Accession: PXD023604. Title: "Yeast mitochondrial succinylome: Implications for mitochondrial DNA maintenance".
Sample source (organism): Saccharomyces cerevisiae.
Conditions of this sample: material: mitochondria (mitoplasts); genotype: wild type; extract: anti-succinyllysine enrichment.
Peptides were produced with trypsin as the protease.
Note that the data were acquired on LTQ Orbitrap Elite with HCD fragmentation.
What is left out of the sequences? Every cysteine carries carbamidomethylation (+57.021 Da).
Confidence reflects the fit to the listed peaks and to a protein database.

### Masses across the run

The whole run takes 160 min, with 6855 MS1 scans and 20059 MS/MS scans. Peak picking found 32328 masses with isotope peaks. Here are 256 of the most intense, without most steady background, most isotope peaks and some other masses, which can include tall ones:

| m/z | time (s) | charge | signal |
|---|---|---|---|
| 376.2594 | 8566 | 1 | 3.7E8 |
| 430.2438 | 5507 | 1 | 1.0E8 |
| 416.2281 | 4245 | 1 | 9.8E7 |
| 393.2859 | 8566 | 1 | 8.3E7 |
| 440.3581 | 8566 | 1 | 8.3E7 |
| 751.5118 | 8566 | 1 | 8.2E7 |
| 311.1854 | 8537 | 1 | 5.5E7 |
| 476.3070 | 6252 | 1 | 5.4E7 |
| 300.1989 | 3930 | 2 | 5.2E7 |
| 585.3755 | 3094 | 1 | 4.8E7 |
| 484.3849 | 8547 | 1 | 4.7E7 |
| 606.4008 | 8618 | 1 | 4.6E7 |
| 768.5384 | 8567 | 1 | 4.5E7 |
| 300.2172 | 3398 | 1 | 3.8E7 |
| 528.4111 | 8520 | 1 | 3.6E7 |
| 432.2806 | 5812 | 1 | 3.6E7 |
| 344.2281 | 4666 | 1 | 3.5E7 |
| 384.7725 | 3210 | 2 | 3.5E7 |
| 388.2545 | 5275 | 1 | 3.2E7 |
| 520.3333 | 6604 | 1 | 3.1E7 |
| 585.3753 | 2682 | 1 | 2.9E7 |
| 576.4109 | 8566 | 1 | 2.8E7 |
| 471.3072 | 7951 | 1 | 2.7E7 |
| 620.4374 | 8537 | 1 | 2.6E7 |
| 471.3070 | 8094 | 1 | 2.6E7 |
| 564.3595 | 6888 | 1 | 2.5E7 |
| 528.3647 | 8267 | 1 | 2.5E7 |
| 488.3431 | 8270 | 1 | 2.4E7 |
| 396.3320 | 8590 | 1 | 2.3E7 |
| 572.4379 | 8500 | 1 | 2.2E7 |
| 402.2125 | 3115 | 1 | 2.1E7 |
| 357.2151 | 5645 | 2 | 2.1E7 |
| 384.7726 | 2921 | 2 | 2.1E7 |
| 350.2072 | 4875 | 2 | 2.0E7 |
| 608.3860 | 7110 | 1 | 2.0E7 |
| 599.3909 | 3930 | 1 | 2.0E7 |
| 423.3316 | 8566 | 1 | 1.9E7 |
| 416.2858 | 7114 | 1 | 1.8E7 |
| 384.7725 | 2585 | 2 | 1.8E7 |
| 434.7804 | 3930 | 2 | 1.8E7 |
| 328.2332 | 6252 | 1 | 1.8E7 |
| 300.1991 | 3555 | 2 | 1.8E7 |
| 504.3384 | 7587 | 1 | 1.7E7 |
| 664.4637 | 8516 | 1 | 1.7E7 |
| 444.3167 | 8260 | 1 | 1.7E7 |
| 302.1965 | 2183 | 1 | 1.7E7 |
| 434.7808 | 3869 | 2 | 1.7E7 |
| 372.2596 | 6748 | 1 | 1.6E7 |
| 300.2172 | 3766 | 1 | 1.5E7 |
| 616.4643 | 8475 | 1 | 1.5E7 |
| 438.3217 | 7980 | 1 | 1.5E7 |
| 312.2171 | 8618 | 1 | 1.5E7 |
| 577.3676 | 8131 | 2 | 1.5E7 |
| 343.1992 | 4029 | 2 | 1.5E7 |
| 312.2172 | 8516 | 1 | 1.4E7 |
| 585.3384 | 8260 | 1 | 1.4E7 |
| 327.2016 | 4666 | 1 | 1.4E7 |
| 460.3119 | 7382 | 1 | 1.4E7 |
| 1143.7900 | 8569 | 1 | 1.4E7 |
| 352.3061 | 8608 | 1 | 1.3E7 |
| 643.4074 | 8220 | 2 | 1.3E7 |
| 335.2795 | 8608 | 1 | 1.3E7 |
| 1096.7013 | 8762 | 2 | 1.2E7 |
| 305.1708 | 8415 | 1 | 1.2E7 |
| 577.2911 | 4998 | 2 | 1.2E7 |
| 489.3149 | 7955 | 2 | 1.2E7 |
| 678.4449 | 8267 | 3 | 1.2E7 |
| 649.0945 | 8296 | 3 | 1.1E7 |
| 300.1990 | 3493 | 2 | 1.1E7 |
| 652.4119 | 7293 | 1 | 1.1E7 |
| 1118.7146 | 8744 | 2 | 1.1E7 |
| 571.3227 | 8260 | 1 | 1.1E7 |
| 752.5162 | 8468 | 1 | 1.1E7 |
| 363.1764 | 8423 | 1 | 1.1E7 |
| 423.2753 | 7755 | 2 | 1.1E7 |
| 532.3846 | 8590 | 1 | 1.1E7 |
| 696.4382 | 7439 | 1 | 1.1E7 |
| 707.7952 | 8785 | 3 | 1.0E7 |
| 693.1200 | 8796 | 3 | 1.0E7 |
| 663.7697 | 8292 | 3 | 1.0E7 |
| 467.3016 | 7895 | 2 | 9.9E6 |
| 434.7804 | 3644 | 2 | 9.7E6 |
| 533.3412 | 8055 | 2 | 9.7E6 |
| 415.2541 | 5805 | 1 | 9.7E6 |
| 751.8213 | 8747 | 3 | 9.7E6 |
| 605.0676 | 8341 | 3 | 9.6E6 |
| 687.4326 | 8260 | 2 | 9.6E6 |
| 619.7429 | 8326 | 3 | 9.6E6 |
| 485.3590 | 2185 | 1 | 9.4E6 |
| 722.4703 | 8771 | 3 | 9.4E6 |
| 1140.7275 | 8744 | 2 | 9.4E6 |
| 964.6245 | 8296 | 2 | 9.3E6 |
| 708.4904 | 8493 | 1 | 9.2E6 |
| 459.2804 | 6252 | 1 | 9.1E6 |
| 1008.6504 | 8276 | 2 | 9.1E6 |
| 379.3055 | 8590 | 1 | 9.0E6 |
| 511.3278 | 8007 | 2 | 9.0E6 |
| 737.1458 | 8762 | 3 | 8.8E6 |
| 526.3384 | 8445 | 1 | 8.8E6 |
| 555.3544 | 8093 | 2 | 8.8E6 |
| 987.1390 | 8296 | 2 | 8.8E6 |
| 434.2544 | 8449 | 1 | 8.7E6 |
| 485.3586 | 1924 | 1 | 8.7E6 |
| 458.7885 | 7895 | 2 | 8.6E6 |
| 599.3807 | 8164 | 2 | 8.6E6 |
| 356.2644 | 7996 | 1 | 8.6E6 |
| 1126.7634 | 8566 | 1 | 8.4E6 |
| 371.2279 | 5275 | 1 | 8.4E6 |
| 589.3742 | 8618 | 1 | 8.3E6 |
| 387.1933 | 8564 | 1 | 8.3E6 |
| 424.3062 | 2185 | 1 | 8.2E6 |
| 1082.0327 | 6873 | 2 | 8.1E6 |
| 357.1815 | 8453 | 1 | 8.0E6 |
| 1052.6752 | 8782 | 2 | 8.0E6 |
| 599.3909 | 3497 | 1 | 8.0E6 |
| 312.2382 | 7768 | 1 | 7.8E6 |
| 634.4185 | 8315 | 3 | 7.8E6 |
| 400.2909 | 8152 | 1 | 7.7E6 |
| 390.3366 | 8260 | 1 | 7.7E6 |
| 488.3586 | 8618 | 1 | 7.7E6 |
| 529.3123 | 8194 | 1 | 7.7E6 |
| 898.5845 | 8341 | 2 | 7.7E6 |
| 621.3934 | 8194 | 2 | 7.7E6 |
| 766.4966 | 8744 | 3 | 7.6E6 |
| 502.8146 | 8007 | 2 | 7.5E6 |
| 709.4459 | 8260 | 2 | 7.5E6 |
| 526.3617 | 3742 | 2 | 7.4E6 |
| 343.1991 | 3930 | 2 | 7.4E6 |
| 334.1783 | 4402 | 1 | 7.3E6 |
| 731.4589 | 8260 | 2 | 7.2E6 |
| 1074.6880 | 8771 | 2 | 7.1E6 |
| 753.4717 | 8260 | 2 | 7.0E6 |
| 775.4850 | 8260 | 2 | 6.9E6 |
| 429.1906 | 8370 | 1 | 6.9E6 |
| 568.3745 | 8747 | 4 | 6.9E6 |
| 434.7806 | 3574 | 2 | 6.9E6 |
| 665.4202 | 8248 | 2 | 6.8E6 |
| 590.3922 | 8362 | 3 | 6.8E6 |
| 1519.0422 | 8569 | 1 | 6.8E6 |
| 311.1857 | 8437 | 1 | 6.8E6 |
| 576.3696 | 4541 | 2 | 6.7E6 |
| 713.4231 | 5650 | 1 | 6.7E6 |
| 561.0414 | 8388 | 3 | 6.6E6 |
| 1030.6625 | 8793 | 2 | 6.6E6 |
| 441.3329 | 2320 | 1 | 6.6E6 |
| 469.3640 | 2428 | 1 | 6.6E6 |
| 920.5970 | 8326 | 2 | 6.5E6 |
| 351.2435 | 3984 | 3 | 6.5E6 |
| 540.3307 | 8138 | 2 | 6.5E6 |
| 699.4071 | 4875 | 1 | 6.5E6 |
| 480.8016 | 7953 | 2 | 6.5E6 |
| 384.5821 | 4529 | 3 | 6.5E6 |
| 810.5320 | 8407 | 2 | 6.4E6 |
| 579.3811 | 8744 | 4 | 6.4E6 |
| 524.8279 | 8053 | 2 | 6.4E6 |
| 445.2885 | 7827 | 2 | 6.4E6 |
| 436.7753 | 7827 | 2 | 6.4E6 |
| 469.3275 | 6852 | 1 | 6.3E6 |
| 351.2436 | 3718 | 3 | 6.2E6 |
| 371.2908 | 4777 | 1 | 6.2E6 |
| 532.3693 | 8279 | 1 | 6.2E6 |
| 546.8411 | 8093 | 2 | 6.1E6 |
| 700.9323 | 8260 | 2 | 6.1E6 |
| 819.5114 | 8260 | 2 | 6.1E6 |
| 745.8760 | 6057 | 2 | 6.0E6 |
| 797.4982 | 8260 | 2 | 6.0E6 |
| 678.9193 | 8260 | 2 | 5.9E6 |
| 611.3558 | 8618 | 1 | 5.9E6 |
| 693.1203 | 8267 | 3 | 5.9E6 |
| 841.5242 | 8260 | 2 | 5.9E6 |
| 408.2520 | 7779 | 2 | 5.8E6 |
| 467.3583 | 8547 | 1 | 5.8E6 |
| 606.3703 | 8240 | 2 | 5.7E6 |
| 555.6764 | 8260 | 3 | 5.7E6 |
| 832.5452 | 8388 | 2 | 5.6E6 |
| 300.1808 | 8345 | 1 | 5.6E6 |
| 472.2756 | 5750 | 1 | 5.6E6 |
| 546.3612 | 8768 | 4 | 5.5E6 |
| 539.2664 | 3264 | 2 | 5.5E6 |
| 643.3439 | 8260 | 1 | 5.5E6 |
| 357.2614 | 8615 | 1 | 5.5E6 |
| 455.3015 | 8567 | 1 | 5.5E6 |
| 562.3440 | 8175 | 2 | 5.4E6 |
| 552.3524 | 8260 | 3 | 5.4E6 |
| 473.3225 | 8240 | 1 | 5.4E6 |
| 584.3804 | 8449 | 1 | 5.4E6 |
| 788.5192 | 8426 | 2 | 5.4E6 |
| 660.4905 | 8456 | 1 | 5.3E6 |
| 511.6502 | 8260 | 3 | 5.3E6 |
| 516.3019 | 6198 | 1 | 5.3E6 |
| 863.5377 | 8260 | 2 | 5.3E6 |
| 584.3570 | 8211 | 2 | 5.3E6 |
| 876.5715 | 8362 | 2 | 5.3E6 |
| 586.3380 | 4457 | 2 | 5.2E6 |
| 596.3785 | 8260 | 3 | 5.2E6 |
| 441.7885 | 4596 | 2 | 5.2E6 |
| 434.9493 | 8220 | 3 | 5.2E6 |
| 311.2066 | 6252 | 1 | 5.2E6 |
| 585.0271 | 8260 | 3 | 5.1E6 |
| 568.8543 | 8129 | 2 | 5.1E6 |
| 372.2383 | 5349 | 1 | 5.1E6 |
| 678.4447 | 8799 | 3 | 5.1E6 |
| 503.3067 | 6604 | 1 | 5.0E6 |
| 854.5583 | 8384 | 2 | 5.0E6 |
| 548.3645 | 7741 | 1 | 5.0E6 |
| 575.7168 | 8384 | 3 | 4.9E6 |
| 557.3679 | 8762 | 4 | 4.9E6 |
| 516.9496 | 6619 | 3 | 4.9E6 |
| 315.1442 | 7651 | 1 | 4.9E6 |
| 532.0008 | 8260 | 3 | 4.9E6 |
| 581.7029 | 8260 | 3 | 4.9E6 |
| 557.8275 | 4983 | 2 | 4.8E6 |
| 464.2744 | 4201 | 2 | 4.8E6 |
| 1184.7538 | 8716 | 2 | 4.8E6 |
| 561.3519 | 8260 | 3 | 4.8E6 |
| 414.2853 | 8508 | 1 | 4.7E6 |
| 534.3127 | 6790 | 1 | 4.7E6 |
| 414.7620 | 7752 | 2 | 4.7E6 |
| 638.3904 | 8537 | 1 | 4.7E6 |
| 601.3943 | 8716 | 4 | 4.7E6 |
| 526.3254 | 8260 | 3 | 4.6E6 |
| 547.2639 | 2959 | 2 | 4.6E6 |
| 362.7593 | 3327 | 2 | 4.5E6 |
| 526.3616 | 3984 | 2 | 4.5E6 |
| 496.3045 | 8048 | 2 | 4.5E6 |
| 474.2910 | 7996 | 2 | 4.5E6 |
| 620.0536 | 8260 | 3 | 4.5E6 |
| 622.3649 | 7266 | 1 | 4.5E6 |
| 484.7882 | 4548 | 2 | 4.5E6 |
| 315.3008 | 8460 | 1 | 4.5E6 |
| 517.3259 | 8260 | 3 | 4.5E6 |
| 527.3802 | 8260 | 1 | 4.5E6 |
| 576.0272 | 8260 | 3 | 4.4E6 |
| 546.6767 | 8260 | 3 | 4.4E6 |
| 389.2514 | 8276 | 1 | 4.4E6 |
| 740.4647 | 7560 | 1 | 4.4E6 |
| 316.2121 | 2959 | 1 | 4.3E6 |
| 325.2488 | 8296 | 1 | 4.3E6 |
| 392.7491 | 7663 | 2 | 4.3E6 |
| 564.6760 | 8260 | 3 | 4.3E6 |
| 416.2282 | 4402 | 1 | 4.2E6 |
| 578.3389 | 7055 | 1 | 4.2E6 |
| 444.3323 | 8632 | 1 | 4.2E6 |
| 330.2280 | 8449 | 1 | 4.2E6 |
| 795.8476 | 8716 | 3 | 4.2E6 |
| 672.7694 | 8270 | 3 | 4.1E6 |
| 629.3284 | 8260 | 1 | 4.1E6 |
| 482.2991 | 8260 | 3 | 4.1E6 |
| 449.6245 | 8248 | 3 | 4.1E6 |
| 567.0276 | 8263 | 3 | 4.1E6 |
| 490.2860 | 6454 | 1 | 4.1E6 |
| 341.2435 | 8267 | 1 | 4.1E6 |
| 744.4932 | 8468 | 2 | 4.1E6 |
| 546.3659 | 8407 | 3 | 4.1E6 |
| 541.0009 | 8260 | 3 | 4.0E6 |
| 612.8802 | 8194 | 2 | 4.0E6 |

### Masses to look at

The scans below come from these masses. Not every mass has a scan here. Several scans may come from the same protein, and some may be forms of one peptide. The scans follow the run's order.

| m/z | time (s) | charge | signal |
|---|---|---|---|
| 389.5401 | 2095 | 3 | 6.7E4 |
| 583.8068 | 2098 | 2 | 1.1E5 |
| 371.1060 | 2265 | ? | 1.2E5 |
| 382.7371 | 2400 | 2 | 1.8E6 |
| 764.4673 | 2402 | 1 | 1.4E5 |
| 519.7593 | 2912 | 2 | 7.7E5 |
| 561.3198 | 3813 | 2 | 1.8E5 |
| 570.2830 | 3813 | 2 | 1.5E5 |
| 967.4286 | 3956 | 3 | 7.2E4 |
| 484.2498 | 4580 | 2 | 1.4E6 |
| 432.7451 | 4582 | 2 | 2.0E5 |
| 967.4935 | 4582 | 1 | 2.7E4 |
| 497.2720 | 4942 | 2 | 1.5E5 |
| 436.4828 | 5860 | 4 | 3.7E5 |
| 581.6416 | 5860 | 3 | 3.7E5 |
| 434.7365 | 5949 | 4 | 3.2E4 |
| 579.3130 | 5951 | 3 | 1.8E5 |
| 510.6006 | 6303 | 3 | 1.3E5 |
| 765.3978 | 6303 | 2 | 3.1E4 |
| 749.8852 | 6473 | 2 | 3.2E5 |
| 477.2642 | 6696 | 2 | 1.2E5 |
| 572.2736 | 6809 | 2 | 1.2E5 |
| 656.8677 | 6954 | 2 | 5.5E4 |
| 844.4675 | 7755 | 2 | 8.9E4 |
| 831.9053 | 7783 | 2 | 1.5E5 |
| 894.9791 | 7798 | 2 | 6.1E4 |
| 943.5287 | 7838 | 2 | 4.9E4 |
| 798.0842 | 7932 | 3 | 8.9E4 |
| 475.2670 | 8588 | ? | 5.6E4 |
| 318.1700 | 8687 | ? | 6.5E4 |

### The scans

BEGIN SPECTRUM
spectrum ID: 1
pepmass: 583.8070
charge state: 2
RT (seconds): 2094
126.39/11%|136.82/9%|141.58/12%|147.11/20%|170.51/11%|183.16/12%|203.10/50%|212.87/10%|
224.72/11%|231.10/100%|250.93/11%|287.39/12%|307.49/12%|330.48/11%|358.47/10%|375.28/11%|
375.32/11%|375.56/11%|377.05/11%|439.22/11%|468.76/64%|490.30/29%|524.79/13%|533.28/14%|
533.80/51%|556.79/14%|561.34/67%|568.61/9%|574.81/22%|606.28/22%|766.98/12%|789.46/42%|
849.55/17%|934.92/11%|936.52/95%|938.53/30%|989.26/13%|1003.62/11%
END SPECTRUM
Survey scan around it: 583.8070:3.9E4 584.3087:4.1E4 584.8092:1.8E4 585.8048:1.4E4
Sequences that fit:
- TEFK[+100.0160]AGSAKK	0.99
Peak annotations: 147.11 y1; 490.30 y5; 561.34 y6; 789.46 y7; 936.52 y8; 468.76 y8^2; 533.28 y9^2; 231.10 b2; 606.28 b4; 203.10 a2; 574.81 p-H2O^2

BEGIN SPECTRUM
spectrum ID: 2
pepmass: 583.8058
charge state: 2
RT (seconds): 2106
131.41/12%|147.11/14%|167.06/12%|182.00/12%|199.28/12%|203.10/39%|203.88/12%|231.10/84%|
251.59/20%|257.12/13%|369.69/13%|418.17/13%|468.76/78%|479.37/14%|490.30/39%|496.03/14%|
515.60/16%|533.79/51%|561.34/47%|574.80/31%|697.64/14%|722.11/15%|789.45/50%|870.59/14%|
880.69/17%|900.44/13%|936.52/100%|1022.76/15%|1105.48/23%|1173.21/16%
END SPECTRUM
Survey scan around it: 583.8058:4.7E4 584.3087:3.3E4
The same precursor as scan 1 and at about the same time. Shared peaks include scan 1's b2, y1, y5, y6, y7, y8 and y8^2.
Sequences that fit:
- TEFK[+100.0160]AGSAKK	0.99
Peak annotations: 147.11 y1; 490.30 y5; 561.34 y6; 789.45 y7; 936.52 y8; 468.76 y8^2; 231.10 b2; 203.10 a2; 574.80 p-H2O^2

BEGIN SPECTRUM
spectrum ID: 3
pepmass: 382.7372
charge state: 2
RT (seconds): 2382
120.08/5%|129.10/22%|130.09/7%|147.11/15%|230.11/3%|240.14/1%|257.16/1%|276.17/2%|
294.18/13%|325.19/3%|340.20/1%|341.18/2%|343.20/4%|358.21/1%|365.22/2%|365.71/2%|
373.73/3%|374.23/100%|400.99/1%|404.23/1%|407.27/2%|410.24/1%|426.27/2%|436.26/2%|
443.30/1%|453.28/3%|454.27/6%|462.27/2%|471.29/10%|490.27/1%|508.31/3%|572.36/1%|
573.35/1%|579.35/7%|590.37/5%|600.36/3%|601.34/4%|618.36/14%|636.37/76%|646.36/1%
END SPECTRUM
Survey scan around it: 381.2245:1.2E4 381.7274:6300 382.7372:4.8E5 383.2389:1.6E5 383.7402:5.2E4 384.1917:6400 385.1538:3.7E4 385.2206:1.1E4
Sequences that fit:
- KGATLFK	0.99
Peak annotations: 147.11 y1; 294.18 y2; 407.27 y3; 508.31 y4; 579.35 y5; 636.37 y6; 257.16 b3; 358.21 b4; 471.29 b5; 618.36 b6; 129.10 y1-H2O; 130.09 y1-NH3; 276.17 y2-H2O; 240.14 b3-NH3; 340.20 b4-H2O; 341.18 b4-NH3; 453.28 b5-H2O; 454.27 b5-NH3; 600.36 b6-H2O; 601.34 b6-NH3; 443.30 a5; 590.37 a6; 373.73 p-H2O^2; 374.23 p-NH3^2; 230.11 internal-GAT; 343.20 internal-GATL; 120.08 immonium F

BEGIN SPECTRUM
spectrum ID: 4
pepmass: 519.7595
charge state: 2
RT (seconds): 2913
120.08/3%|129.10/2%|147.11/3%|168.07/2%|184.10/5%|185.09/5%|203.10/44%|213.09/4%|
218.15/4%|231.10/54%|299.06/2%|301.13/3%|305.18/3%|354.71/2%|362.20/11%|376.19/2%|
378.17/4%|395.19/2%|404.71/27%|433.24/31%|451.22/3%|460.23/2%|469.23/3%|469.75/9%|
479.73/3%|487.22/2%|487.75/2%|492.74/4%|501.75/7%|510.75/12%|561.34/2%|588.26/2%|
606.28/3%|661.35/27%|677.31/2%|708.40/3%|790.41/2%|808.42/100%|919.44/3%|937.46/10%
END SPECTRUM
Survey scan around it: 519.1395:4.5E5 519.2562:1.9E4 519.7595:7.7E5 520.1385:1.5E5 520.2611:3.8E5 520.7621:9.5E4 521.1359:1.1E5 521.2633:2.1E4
Relative to scan 2, this peptide measures about 128.09 Da lighter. Shared peaks include that scan's b2 and y1. Shifted by that mass, divided by the ion's charge: scan 2's y5 to 362.20 (y4 here), y6 to 433.24 (y5 here), y7 to 661.35 (y6 here), y8 to 808.42 (y7 here), y8^2 to 404.71 (y7^2 here).
Sequences that fit:
- TEFK[+100.0160]AGSAK	0.99
Peak annotations: 147.11 y1; 218.15 y2; 305.18 y3; 362.20 y4; 433.24 y5; 661.35 y6; 808.42 y7; 404.71 y7^2; 937.46 y8; 469.23 y8^2; 231.10 b2; 378.17 b3; 606.28 b4; 677.31 b5; 129.10 y1-H2O; 790.41 y7-H2O; 919.44 y8-H2O; 460.23 y8-H2O^2; 213.09 b2-H2O; 588.26 b4-H2O; 203.10 a2; 510.75 p-H2O^2; 376.19 internal-FK[+100.0160]; 120.08 immonium F

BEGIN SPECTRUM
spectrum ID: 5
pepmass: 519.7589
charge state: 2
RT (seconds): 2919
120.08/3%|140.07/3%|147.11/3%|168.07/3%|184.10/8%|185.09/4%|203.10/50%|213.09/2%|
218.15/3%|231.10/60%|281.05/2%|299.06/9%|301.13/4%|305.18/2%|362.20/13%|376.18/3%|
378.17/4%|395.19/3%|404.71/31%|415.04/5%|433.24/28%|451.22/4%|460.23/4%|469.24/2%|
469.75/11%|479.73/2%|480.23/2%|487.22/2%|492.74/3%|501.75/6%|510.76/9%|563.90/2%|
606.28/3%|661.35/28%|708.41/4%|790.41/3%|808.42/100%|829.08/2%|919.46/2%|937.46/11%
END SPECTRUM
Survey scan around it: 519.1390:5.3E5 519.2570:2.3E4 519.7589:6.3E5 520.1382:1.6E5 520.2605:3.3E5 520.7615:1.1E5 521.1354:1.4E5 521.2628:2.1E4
The same precursor as scan 4 and at about the same time. Shared peaks include that scan's y3, y4, y5, y6, y7, y7^2, y8 and y8^2.
Sequences that fit:
- TEFK[+100.0160]AGSAK	0.99
Peak annotations: 147.11 y1; 218.15 y2; 305.18 y3; 362.20 y4; 433.24 y5; 661.35 y6; 808.42 y7; 404.71 y7^2; 937.46 y8; 469.24 y8^2; 231.10 b2; 378.17 b3; 606.28 b4; 790.41 y7-H2O; 460.23 y8-H2O^2; 213.09 b2-H2O; 203.10 a2; 510.76 p-H2O^2; 376.18 internal-FK[+100.0160]; 120.08 immonium F

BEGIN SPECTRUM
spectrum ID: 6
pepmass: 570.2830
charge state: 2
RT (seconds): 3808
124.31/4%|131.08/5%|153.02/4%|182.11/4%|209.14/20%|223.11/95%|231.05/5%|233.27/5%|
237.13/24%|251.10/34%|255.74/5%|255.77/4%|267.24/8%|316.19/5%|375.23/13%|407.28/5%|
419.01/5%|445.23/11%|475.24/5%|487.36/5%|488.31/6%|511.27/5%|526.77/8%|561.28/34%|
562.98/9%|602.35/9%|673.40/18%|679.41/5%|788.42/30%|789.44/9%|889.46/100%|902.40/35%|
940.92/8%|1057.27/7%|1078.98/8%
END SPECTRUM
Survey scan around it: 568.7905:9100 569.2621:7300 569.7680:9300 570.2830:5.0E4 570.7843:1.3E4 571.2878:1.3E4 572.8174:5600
Sequences that fit:
- SYTDANIK[+100.0160]K	0.45
- SYTDANIKK[+100.0160]	0.45
Same sequence; the site is what is uncertain.
Peak annotations (top candidate): 375.23 y2; 488.31 y3; 602.35 y4; 673.40 y5; 788.42 y6; 889.46 y7; 445.23 y7^2; 526.77 y8^2; 251.10 b2; 223.11 a2; 561.28 p-H2O^2

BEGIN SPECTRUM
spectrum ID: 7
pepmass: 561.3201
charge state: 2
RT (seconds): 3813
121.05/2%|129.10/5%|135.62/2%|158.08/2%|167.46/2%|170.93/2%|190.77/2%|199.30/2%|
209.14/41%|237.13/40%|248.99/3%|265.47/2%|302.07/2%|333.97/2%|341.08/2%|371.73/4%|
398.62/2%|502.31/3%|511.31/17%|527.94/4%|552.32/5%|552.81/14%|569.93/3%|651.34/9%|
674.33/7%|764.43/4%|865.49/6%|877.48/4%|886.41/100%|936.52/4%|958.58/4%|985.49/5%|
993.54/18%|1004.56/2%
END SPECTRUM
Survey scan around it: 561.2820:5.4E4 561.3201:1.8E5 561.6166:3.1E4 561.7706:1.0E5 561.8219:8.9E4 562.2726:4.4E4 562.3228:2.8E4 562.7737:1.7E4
Relative to scan 3, the neutral mass is about 357.17 Da heavier. Moved by the same mass: scan 3's y2 to 651.34 (y4 here), y3 to 764.43 (y5 here), y4 to 865.49 (y6 here), y5 to 936.52 (y7 here), y6 to 993.54 (y8 here).
Sequences that fit:
- KGATLFK[+100.0160]TR	0.99
Peak annotations: 651.34 y4; 764.43 y5; 865.49 y6; 936.52 y7; 993.54 y8; 552.32 p-H2O^2; 552.81 p-NH3^2

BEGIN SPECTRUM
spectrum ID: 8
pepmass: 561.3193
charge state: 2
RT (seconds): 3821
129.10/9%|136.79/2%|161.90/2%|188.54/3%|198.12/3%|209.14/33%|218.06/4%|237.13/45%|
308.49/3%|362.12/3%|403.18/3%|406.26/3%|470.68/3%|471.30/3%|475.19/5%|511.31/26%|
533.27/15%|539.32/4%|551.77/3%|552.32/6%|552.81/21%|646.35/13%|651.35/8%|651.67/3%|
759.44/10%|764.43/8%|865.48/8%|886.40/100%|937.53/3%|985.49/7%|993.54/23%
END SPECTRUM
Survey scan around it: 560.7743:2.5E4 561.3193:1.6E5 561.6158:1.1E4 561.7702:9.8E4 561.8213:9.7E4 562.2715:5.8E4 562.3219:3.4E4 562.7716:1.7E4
The same precursor as scan 7 and at about the same time. The peaks in common include that scan's y4, y5, y6 and y8.
Sequences that fit:
- KGATLFK[+100.0160]TR	0.99
Peak annotations: 651.35 y4; 764.43 y5; 865.48 y6; 993.54 y8; 471.30 b5; 552.32 p-H2O^2; 552.81 p-NH3^2

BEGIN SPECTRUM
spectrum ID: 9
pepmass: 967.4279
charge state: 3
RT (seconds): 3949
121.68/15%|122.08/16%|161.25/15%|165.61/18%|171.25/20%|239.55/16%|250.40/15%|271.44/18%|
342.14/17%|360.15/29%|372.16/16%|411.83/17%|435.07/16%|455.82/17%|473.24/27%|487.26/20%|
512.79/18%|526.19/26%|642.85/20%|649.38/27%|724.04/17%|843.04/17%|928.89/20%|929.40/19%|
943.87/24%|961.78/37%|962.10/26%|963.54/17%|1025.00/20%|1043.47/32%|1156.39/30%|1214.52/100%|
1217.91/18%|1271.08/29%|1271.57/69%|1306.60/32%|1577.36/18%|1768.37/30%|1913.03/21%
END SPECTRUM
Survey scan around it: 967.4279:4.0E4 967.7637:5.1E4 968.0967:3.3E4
Sequences that fit:
- NSSALSQQK[+100.0160]SGESSNSDAM[+15.9949]GKDDDVVK	0.45
- NSSALSQQKSGESSNSDAM[+15.9949]GK[+100.0160]DDDVVK	0.10
Same sequence; the site is what is uncertain.
Peak annotations (top candidate): 928.89 y18^2; 1214.52 y22^2; 1271.08 y23^2; 1306.60 y24^2; 360.15 b4; 473.24 b5; 342.14 b4-H2O; 1271.57 y23^2+i

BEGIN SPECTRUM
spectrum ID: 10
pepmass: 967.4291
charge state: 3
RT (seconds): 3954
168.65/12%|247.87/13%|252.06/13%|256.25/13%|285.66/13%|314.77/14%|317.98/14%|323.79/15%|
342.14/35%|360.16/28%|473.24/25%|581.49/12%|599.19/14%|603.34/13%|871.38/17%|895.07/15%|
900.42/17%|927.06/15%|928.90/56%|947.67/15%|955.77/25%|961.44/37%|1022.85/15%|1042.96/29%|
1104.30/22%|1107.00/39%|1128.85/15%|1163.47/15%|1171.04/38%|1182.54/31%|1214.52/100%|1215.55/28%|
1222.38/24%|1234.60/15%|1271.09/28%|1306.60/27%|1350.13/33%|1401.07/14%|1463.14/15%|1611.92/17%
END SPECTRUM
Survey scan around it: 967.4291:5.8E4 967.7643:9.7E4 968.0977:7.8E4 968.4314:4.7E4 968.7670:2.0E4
Sequences that fit:
- NSSALSQQK[+100.0160]SGESSNSDAM[+15.9949]GKDDDVVK	0.80
- NSSALSQQKSGESSNSDAM[+15.9949]GKDDDVVK[+100.0160]	0.10
Same sequence; the site is what is uncertain.
Peak annotations (top candidate): 928.90 y18^2; 1042.96 y19^2; 1107.00 y20^2; 1171.04 y21^2; 1214.52 y22^2; 1271.09 y23^2; 1306.60 y24^2; 1350.13 y25^2; 900.42 y25^3; 360.16 b4; 473.24 b5; 1163.47 b22^2; 1182.54 y22-CH4SO^2; 342.14 b4-H2O; 961.44 p-H2O^3

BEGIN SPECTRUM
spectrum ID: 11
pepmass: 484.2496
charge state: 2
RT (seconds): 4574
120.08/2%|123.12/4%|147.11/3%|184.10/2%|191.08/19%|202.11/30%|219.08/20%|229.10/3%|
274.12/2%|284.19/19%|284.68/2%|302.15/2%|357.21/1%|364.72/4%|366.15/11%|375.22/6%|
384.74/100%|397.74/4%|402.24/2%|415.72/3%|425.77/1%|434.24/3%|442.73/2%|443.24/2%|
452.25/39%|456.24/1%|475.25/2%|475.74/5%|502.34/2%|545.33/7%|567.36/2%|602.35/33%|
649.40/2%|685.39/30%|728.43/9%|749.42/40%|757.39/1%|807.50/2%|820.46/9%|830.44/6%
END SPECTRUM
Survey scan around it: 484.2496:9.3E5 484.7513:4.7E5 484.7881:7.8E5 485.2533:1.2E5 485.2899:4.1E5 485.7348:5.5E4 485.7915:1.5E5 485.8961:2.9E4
Sequences that fit:
- M[+15.9949]AFGGLK[+100.0160]K	0.95
Peak annotations: 147.11 y1; 375.22 y2; 545.33 y4; 602.35 y5; 749.42 y6; 820.46 y7; 219.08 b2; 366.15 b3; 357.21 y2-H2O; 302.15 b3-CH4SO; 757.39 b7-CH4SO; 191.08 a2; 452.25 p-CH4SO^2; 475.25 p-H2O^2; 475.74 p-NH3^2; 456.24 internal-GGLK[+100.0160]; 120.08 immonium F

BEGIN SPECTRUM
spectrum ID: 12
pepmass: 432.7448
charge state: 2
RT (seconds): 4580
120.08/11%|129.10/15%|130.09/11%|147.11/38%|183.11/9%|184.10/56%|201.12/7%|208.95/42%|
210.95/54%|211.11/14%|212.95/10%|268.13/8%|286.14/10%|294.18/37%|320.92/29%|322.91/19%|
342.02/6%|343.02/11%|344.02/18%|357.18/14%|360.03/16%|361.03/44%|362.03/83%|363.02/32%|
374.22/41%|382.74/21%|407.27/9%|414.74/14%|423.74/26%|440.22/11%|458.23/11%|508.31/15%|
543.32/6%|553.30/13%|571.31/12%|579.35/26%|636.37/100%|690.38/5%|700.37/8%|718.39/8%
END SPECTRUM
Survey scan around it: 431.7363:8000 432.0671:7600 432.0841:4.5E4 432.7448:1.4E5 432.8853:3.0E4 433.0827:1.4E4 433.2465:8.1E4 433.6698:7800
Relative to scan 3, the neutral mass is about 100.02 Da heavier. Recurring here: scan 3's y1, y2, y3, y4, y5 and y6. Moved by the same mass: that scan's b3 to 357.18, b4 to 458.23, b5 to 571.31, b6 to 718.39.
Sequences that fit:
- K[+100.0160]GATLFK	0.99
Peak annotations: 147.11 y1; 294.18 y2; 407.27 y3; 508.31 y4; 579.35 y5; 636.37 y6; 286.14 b2; 357.18 b3; 458.23 b4; 571.31 b5; 718.39 b6; 129.10 y1-H2O; 130.09 y1-NH3; 268.13 b2-H2O; 440.22 b4-H2O; 553.30 b5-H2O; 700.37 b6-H2O; 201.12 a1; 690.38 a6; 423.74 p-H2O^2; 120.08 immonium F

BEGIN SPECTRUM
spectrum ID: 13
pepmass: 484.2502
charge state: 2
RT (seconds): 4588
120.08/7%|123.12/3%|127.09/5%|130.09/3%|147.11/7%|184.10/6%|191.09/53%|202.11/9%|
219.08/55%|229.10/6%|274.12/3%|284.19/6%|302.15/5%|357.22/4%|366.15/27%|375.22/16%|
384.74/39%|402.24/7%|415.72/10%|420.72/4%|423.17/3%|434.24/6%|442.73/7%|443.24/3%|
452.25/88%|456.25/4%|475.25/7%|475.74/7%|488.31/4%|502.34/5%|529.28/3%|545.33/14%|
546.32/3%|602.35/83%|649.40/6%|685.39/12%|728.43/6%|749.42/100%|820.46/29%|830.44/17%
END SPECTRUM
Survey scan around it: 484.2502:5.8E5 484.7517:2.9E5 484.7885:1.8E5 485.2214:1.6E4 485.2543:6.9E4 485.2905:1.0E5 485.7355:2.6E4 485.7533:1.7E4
Same precursor as scan 11 and at about the same time. The peaks in common include that scan's b2, b3, y1, y2, y4, y5, y6 and y7.
Sequences that fit:
- M[+15.9949]AFGGLK[+100.0160]K	0.99
Peak annotations: 147.11 y1; 375.22 y2; 488.31 y3; 545.33 y4; 602.35 y5; 749.42 y6; 820.46 y7; 219.08 b2; 366.15 b3; 423.17 b4; 130.09 y1-NH3; 357.22 y2-H2O; 302.15 b3-CH4SO; 529.28 b6-CH4SO; 191.09 a2; 452.25 p-CH4SO^2; 475.25 p-H2O^2; 475.74 p-NH3^2; 456.25 internal-GGLK[+100.0160]; 120.08 immonium F

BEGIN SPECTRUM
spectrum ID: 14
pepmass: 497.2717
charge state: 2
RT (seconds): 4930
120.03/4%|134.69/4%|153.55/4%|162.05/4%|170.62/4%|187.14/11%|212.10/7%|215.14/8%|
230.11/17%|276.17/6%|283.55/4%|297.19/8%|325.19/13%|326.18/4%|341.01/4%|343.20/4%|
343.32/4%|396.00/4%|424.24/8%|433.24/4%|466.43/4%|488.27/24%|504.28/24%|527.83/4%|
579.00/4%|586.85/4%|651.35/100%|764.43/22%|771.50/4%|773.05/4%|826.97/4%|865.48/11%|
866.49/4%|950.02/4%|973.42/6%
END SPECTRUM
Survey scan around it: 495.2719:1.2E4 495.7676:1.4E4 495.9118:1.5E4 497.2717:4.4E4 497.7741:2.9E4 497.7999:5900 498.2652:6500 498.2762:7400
Relative to scan 8, the neutral mass is about 128.10 Da lighter. Recurring here: that scan's y4, y5 and y6. Moved by the same mass: scan 8's b5 to 343.20 (b4 here).
Sequences that fit:
- GATLFK[+100.0160]TR	0.99
Peak annotations: 276.17 y2; 504.28 y3; 651.35 y4; 326.18 y4^2; 764.43 y5; 865.48 y6; 433.24 y6^2; 230.11 b3; 343.20 b4; 424.24 y6-H2O^2; 212.10 b3-H2O; 325.19 b4-H2O; 488.27 p-H2O^2; 187.14 internal-TL-CO; 215.14 internal-TL

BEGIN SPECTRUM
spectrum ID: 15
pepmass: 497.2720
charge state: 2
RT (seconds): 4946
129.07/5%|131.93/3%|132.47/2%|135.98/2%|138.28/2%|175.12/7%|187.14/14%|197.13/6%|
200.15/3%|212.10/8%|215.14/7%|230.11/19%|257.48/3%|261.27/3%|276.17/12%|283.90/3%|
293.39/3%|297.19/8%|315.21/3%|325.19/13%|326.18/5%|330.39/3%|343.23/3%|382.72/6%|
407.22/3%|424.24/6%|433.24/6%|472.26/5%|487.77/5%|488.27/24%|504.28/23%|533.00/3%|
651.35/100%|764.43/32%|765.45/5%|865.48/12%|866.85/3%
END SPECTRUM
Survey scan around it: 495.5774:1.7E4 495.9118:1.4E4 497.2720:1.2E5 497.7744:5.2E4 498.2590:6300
Same precursor as scan 14 and at about the same time. Shared peaks include scan 14's b3, y2, y3, y4, y4^2, y5, y6 and y6^2.
Sequences that fit:
- GATLFK[+100.0160]TR	0.99
Peak annotations: 175.12 y1; 276.17 y2; 504.28 y3; 651.35 y4; 326.18 y4^2; 764.43 y5; 382.72 y5^2; 865.48 y6; 433.24 y6^2; 129.07 b2; 230.11 b3; 424.24 y6-H2O^2; 212.10 b3-H2O; 325.19 b4-H2O; 472.26 b5-H2O; 488.27 p-H2O^2; 187.14 internal-TL-CO; 197.13 internal-TL-H2O; 215.14 internal-TL

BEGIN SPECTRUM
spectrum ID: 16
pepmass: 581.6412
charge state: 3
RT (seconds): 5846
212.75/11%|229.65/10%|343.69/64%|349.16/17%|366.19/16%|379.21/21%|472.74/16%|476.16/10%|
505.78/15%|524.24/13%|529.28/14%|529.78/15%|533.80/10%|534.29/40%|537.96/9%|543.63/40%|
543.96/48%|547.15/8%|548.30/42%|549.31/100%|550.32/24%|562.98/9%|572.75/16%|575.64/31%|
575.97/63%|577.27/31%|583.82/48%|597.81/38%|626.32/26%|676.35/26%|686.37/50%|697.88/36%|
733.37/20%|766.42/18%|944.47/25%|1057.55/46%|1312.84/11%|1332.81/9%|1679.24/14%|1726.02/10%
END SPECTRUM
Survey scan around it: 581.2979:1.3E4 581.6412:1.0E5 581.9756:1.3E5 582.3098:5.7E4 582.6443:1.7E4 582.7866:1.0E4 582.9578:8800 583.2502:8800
Sequences that fit:
- GGPHK[+100.0160]VGPNLHGIFGR	0.99
Peak annotations: 379.21 y3; 549.31 y5; 686.37 y6; 343.69 y6^2; 505.78 y9^2; 534.29 y10^2; 583.82 y11^2; 697.88 y12^2; 766.42 y13^2; 543.63 y14^3; 349.16 b4; 577.27 b5; 676.35 b6; 733.37 b7; 944.47 b9; 472.74 b9^2; 1057.55 b10; 529.28 b10^2; 597.81 b11^2; 626.32 b12^2; 575.64 p-H2O^3; 575.97 p-NH3^3; 529.78 b10^2+i

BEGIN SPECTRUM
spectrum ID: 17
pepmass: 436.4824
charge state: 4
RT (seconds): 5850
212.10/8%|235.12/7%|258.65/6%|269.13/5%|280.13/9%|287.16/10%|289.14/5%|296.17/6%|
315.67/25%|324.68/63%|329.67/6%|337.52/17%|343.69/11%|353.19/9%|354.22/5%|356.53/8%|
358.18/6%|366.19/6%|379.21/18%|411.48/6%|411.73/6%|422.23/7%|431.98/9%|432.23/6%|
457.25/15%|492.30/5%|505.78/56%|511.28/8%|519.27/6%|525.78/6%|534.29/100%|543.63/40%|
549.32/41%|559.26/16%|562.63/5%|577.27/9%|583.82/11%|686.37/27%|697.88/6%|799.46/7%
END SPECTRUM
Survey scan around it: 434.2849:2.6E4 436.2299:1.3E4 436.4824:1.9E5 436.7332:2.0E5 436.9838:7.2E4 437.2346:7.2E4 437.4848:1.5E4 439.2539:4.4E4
The same neutral mass as scan 16, at another charge and at about the same time. The peaks in common include scan 16's y5, y6, y6^2, y9^2, y10^2, y11^2, y12^2 and y14^3.
Sequences that fit:
- GGPHK[+100.0160]VGPNLHGIFGR	0.99
Peak annotations: 379.21 y3; 549.32 y5; 686.37 y6; 343.69 y6^2; 799.46 y7; 457.25 y8^2; 505.78 y9^2; 337.52 y9^3; 534.29 y10^2; 356.53 y10^3; 583.82 y11^2; 697.88 y12^2; 511.28 y13^3; 543.63 y14^3; 562.63 y15^3; 422.23 y15^4; 212.10 b3; 577.27 b5; 289.14 b5^2; 353.19 b10^3; 525.78 y10-NH3^2; 559.26 b5-H2O; 280.13 b5-H2O^2; 329.67 b6-H2O^2; 358.18 b7-H2O^2; 431.98 p-H2O^4; 235.12 internal-PH; 269.13 internal-GPN; 519.27 internal-PNLHG; 432.23 p-H2O^4+i

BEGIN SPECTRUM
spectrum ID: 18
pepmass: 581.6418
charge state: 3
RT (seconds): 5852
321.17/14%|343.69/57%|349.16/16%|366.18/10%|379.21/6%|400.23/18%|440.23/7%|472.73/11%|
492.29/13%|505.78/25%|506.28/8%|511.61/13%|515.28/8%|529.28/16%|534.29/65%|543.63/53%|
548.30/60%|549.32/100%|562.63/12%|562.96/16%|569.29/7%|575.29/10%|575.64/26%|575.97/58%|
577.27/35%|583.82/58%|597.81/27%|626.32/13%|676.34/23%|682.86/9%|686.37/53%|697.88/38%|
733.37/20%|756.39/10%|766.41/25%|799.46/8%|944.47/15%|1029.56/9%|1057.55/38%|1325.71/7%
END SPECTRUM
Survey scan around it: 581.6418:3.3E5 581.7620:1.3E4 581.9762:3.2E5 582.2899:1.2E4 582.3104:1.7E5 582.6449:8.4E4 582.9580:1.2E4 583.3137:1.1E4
Same precursor as scan 16 and at about the same time. The peaks in common include scan 16's y6, y6^2, y9^2, y10^2, y11^2, y12^2, y13^2 and y14^3.
Sequences that fit:
- GGPHK[+100.0160]VGPNLHGIFGR	0.99
Peak annotations: 379.21 y3; 492.29 y4; 549.32 y5; 686.37 y6; 343.69 y6^2; 799.46 y7; 400.23 y7^2; 505.78 y9^2; 534.29 y10^2; 583.82 y11^2; 697.88 y12^2; 766.41 y13^2; 543.63 y14^3; 349.16 b4; 577.27 b5; 676.34 b6; 733.37 b7; 944.47 b9; 472.73 b9^2; 1057.55 b10; 529.28 b10^2; 597.81 b11^2; 626.32 b12^2; 682.86 b13^2; 756.39 b14^2; 321.17 a4; 575.64 p-H2O^3; 575.97 p-NH3^3

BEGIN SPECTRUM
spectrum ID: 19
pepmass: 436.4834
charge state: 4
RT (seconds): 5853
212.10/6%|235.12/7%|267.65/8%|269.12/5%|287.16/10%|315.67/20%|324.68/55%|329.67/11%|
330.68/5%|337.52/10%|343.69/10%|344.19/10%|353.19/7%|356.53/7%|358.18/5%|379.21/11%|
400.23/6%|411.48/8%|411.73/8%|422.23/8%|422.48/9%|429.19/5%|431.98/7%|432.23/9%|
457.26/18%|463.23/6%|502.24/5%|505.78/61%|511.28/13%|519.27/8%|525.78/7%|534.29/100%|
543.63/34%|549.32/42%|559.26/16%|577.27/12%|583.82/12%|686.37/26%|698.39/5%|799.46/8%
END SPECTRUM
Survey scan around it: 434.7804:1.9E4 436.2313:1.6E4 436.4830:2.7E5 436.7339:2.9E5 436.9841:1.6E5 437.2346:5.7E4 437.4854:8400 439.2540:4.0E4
Same neutral mass as scan 18, in a different charge state and at about the same time. Shared peaks include that scan's y6, y6^2, y7, y7^2, y9^2, y10^2, y11^2 and y14^3.
Sequences that fit:
- GGPHK[+100.0160]VGPNLHGIFGR	0.99
Peak annotations: 379.21 y3; 549.32 y5; 686.37 y6; 343.69 y6^2; 799.46 y7; 400.23 y7^2; 457.26 y8^2; 505.78 y9^2; 337.52 y9^3; 534.29 y10^2; 356.53 y10^3; 583.82 y11^2; 511.28 y13^3; 543.63 y14^3; 422.23 y15^4; 212.10 b3; 577.27 b5; 353.19 b10^3; 525.78 y10-NH3^2; 559.26 b5-H2O; 329.67 b6-H2O^2; 358.18 b7-H2O^2; 431.98 p-H2O^4; 432.23 p-NH3^4; 235.12 internal-PH; 269.12 internal-GPN; 463.23 internal-PHK[+100.0160]; 519.27 internal-PNLHG; 422.48 y15^4+i

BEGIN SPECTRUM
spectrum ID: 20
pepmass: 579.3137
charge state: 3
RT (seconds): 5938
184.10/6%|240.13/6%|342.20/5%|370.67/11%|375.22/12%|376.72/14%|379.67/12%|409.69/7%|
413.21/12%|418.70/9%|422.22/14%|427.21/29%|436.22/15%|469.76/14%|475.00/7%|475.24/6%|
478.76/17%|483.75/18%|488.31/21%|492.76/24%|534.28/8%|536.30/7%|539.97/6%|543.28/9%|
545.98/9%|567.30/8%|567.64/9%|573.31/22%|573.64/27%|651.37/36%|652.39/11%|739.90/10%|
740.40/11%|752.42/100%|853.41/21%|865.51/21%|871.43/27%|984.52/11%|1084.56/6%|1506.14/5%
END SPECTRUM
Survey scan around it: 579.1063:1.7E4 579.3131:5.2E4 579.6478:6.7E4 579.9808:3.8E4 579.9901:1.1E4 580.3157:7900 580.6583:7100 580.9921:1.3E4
Sequences that fit:
- EKDRNDLITYLK[+100.0160]K	0.90
- EKDRNDLITYLKK[+100.0160]	0.10
Same sequence; the site is what is uncertain.
Peak annotations (top candidate): 375.22 y2; 488.31 y3; 651.37 y4; 752.42 y5; 376.72 y5^2; 865.51 y6; 739.90 y11^2; 536.30 y12^3; 379.67 b6^2; 871.43 b7; 436.22 b7^2; 984.52 b8; 492.76 b8^2; 543.28 b9^2; 240.13 b2-H2O; 370.67 b6-H2O^2; 853.41 b7-H2O; 427.21 b7-H2O^2; 483.75 b8-H2O^2; 534.28 b9-H2O^2; 573.31 p-H2O^3; 573.64 p-NH3^3; 342.20 internal-LK[+100.0160]; 740.40 y11^2+i

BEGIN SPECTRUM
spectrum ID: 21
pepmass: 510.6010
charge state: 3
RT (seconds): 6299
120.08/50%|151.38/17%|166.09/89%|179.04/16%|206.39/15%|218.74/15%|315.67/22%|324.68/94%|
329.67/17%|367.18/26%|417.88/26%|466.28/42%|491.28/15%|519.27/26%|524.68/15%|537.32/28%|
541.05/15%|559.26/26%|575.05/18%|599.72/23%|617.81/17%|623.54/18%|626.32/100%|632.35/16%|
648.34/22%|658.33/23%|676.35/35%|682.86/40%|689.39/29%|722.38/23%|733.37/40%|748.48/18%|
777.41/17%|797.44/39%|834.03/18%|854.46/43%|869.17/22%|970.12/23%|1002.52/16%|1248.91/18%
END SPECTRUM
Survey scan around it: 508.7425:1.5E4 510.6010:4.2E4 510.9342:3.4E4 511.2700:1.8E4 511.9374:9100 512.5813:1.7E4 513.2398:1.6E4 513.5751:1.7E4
Sequences that fit:
- GGPHK[+100.0160]VGPNLHGIF	0.40
Peak annotations: 166.09 y1; 797.44 y7; 854.46 y8; 676.35 b6; 733.37 b7; 367.18 b7^2; 626.32 b12^2; 682.86 b13^2; 559.26 b5-H2O; 658.33 b6-H2O; 329.67 b6-H2O^2; 617.81 b12-NH3^2; 519.27 internal-PNLHG; 632.35 internal-PNLHGI; 120.08 immonium F

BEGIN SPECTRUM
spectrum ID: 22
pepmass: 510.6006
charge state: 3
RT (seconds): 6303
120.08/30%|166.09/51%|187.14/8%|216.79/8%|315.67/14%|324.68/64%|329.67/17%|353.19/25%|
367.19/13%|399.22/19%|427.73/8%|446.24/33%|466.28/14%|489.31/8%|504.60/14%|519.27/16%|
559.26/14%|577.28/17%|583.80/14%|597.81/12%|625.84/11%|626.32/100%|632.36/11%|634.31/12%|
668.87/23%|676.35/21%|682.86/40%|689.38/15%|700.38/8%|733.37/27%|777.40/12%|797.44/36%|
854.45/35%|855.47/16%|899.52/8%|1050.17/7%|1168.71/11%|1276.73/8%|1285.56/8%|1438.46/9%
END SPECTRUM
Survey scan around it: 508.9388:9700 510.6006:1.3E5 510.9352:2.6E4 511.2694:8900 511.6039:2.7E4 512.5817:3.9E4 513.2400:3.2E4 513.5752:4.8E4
Relative to scan 17, this peptide measures about 213.12 Da lighter. Shared peaks include that scan's b5. Shifted by that mass, divided by the ion's charge: that scan's y3 to 166.09 (y1 here), y9^2 to 399.22 (y7^2 here), y10^2 to 427.73 (y8^2 here).
Sequences that fit:
- GGPHK[+100.0160]VGPNLHGIF	0.90
Peak annotations: 166.09 y1; 700.38 y6; 797.44 y7; 399.22 y7^2; 854.45 y8; 427.73 y8^2; 577.28 b5; 676.35 b6; 733.37 b7; 367.19 b7^2; 597.81 b11^2; 626.32 b12^2; 682.86 b13^2; 559.26 b5-H2O; 329.67 b6-H2O^2; 504.60 p-H2O^3; 519.27 internal-PNLHG; 120.08 immonium F

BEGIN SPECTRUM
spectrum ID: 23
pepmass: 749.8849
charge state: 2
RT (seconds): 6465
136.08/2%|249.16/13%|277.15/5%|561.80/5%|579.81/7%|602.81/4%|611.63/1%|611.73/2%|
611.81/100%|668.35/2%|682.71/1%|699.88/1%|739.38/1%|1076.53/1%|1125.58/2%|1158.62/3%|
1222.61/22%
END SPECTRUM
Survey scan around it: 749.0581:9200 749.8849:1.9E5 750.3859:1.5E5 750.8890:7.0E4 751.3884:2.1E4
Sequences that fit:
- YIPGTK[+100.0160]M[+15.9949]AFGGLK	0.85
Peak annotations: 739.38 y7; 1222.61 y11; 611.81 y11^2; 668.35 y12^2; 277.15 b2; 1158.62 y11-CH4SO; 579.81 y11-CH4SO^2; 602.81 y11-H2O^2; 249.16 a2; 136.08 immonium Y

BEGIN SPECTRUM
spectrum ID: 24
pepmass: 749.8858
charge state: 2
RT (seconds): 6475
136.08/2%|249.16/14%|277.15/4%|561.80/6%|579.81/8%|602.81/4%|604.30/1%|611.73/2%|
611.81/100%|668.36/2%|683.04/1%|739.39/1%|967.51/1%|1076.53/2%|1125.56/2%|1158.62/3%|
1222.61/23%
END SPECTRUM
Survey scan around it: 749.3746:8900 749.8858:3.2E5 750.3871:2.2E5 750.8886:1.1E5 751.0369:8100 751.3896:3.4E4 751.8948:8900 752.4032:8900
Same precursor as scan 23 and at about the same time. Recurring here: that scan's b2, y7, y11, y11^2 and y12^2.
Sequences that fit:
- YIPGTK[+100.0160]M[+15.9949]AFGGLK	0.80
- YIPGTKM[+15.9949]AFGGLK[+100.0160]	0.05
Same sequence; the site is what is uncertain.
Peak annotations (top candidate): 739.39 y7; 1125.56 y10; 1222.61 y11; 611.81 y11^2; 668.36 y12^2; 277.15 b2; 1158.62 y11-CH4SO; 579.81 y11-CH4SO^2; 602.81 y11-H2O^2; 249.16 a2; 136.08 immonium Y

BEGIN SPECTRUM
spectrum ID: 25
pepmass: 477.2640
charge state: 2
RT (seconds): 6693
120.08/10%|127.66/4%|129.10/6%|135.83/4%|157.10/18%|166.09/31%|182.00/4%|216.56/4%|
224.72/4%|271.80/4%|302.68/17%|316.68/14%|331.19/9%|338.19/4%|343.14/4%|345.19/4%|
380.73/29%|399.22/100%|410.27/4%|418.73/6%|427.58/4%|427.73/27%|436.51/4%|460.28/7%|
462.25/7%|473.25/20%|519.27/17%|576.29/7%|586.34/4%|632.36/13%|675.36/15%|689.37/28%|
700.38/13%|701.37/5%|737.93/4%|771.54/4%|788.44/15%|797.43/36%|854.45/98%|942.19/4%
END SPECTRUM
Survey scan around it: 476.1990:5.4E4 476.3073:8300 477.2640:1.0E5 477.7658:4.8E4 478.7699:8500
Relative to scan 22, this peptide measures about 576.27 Da lighter. Recurring here: scan 22's y1, y6, y7, y7^2, y8 and y8^2. Shifted by that mass: that scan's b7 to 157.10 (b2 here).
Sequences that fit:
- VGPNLHGIF	0.99
Peak annotations: 166.09 y1; 473.25 y4; 586.34 y5; 700.38 y6; 797.43 y7; 399.22 y7^2; 854.45 y8; 427.73 y8^2; 157.10 b2; 675.36 b7; 788.44 b8; 129.10 a2; 462.25 internal-PNLH; 519.27 internal-PNLHG; 632.36 internal-PNLHGI; 120.08 immonium F

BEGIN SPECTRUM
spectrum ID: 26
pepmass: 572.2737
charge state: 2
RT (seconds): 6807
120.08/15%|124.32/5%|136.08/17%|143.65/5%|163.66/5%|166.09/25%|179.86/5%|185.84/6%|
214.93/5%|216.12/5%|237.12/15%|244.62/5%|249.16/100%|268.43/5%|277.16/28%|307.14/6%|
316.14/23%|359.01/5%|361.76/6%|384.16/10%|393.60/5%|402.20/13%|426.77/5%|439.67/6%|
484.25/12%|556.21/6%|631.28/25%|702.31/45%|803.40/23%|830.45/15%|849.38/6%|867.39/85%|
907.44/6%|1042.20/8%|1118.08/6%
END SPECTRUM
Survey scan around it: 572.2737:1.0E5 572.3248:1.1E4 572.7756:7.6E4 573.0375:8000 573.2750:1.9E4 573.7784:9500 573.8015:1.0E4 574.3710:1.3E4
Relative to scan 23, this peptide measures about 355.22 Da lighter. Shared peaks include scan 23's b2. Moved by the same mass: that scan's y7 to 384.16 (y3 here), y11 to 867.39 (y7 here).
Sequences that fit:
- YIPGTK[+100.0160]M[+15.9949]AF	0.90
Peak annotations: 166.09 y1; 237.12 y2; 384.16 y3; 867.39 y7; 277.16 b2; 803.40 y7-CH4SO; 849.38 y7-H2O; 249.16 a2; 631.28 internal-PGTK[+100.0160]M[+15.9949]; 702.31 internal-PGTK[+100.0160]M[+15.9949]A; 120.08 immonium F; 136.08 immonium Y

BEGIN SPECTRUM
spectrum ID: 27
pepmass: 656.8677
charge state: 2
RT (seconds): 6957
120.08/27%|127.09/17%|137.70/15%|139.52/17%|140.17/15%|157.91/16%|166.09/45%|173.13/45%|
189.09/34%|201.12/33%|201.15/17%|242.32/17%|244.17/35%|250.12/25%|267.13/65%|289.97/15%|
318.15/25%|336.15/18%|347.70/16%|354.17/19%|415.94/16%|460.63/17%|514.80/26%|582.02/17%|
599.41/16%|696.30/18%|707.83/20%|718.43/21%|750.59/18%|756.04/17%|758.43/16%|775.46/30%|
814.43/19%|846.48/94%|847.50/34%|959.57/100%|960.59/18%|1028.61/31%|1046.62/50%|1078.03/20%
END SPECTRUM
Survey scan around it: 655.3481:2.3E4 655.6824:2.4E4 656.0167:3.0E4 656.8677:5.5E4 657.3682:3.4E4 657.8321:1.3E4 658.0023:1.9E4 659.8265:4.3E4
Sequences that fit:
- TVQPHVLAISTF	0.99
Peak annotations: 166.09 y1; 267.13 y2; 354.17 y3; 201.12 b2; 775.46 b7; 846.48 b8; 959.57 b9; 1046.62 b10; 336.15 y3-H2O; 758.43 b7-NH3; 514.80 b10-H2O^2; 173.13 a2; 189.09 internal-ST; 120.08 immonium F

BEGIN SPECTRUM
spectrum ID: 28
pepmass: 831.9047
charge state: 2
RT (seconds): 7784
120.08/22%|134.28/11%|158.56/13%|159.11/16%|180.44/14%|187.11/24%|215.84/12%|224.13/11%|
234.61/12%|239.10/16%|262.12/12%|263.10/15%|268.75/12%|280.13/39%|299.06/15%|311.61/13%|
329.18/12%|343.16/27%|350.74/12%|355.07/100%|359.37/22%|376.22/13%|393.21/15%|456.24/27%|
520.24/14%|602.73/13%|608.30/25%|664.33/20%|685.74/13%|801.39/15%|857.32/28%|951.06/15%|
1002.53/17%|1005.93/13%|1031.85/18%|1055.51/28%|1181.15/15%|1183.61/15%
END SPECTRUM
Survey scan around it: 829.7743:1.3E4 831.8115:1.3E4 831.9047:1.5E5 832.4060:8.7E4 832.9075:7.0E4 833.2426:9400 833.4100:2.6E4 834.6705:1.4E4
Sequences that fit: not identified

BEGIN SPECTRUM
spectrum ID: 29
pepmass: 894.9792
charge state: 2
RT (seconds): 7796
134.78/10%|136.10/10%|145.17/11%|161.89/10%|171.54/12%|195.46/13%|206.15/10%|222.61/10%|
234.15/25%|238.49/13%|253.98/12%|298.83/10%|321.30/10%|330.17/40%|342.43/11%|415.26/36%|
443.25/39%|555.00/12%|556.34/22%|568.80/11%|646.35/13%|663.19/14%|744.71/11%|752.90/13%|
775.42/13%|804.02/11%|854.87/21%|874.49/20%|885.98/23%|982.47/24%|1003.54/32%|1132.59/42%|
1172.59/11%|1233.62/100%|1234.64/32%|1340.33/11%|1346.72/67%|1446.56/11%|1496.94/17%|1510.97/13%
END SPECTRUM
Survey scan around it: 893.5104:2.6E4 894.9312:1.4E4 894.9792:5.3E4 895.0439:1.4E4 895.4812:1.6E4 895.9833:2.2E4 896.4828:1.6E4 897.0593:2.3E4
Sequences that fit:
- LTDILTEEVEK[+100.0160]AISK	0.95
Peak annotations: 234.15 y2; 775.42 y6; 874.49 y7; 1003.54 y8; 1132.59 y9; 1233.62 y10; 1346.72 y11; 330.17 b3; 443.25 b4; 556.34 b5; 415.26 a4; 885.98 p-H2O^2

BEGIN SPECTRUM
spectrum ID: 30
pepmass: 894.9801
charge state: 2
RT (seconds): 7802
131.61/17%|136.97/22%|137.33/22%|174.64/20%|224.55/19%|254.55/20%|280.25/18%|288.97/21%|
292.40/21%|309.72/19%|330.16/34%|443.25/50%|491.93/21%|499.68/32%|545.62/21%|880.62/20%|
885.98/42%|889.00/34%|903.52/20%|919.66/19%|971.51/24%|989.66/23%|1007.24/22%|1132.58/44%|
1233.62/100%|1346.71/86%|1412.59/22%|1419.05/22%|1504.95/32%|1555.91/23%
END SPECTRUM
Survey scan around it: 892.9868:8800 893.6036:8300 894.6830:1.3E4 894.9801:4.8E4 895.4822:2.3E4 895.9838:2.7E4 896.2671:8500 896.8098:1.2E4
Sequences that fit:
- LTDILTEEVEK[+100.0160]AISK	0.45
- LTDILTEEVEKAISK[+100.0160]	0.45
Same sequence; the site is what is uncertain.
Peak annotations (top candidate): 1132.58 y9; 1233.62 y10; 1346.71 y11; 330.16 b3; 443.25 b4

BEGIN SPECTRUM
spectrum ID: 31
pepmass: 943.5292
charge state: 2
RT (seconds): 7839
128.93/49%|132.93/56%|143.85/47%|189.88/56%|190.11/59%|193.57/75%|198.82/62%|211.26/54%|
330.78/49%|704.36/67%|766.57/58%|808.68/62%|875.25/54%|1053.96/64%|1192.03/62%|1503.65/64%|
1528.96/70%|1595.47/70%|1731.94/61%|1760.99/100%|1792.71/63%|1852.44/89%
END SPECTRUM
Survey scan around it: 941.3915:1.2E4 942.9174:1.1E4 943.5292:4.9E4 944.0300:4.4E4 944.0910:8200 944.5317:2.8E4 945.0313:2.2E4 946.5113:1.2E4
Sequences that fit: no reliable match

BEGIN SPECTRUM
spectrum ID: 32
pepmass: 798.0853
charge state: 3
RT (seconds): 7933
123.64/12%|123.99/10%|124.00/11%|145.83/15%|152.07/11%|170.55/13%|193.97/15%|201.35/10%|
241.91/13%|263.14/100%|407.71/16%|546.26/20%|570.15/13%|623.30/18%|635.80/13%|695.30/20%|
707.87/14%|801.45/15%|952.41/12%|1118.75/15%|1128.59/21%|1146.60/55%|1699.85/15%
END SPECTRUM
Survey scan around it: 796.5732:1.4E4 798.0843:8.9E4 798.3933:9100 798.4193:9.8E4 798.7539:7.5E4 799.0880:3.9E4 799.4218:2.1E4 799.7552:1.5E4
Sequences that fit: not identified

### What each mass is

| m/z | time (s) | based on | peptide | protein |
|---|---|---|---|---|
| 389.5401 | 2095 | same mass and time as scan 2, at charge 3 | TEFK[+100.0160]AGSAKK | CYC1 |
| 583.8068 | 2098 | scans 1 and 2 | TEFK[+100.0160]AGSAKK | CYC1 |
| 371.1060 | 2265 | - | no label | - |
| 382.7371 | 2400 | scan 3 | KGATLFK | CYC1 (or a close relative) |
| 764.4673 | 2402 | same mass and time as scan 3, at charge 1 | KGATLFK | CYC1 (or a close relative) |
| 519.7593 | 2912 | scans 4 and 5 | TEFK[+100.0160]AGSAK | CYC1 |
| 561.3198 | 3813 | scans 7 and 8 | KGATLFK[+100.0160]TR | CYC1 (or a close relative) |
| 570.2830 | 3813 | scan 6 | SYTDANIK[+100.0160]K (site uncertain) | CYC1 |
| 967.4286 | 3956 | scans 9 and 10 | NSSALSQQK[+100.0160]SGESSNSDAM[+15.9949]GKDDDVVK (site uncertain) | YOR020W-A |
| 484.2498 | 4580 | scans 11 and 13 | M[+15.9949]AFGGLK[+100.0160]K | CYC1 |
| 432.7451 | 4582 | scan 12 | K[+100.0160]GATLFK | CYC1 (or a close relative) |
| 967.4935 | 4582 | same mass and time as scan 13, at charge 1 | M[+15.9949]AFGGLK[+100.0160]K | CYC1 |
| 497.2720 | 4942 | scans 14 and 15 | GATLFK[+100.0160]TR | CYC1 (or a close relative) |
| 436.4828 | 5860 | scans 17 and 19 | GGPHK[+100.0160]VGPNLHGIFGR | CYC1 |
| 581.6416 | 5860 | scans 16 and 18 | GGPHK[+100.0160]VGPNLHGIFGR | CYC1 |
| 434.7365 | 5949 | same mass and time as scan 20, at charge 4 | EKDRNDLITYLK[+100.0160]K (site uncertain) | CYC1 |
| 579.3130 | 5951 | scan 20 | EKDRNDLITYLK[+100.0160]K (site uncertain) | CYC1 |
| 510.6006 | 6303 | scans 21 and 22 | GGPHK[+100.0160]VGPNLHGIF | CYC1 |
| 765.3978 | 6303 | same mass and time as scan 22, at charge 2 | GGPHK[+100.0160]VGPNLHGIF | CYC1 |
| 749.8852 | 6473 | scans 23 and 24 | YIPGTK[+100.0160]M[+15.9949]AFGGLK | CYC1 |
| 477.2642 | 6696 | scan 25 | VGPNLHGIF | CYC1 (or a close relative) |
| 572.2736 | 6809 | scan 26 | YIPGTK[+100.0160]M[+15.9949]AF | CYC1 (or a close relative) |
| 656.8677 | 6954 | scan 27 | TVQPHVLAISTF | YOR020W-A |
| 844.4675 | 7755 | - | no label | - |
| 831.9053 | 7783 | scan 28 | no label | - |
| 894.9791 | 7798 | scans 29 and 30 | LTDILTEEVEK[+100.0160]AISK | YFH1 |
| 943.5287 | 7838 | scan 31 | no label | - |
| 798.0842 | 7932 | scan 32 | no label | - |
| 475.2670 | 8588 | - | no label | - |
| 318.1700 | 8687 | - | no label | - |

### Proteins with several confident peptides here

- Scans 1, 2, 3, 4, 5, 6, 7, 8, 11, 12, 13, 14, 15, 16, 17, 18, 19, 20, 22, 23, 24, 25 and 26: 13 peptides of Cytochrome c isoform 1 (CYC1, P00044). These scans cover residues 2-19, 29-44, 53-61 and 80-106 of its 109 residues. 5 of the peptides could also come from a close relative. Scan 21 may belong here too.
- Scans 10 and 27: 2 peptides of Uncharacterized protein YOR020W-A (YOR020W-A, Q3E824). These scans cover residues 11-22 and 44-70 of its 90 residues. Scan 9 may belong here too.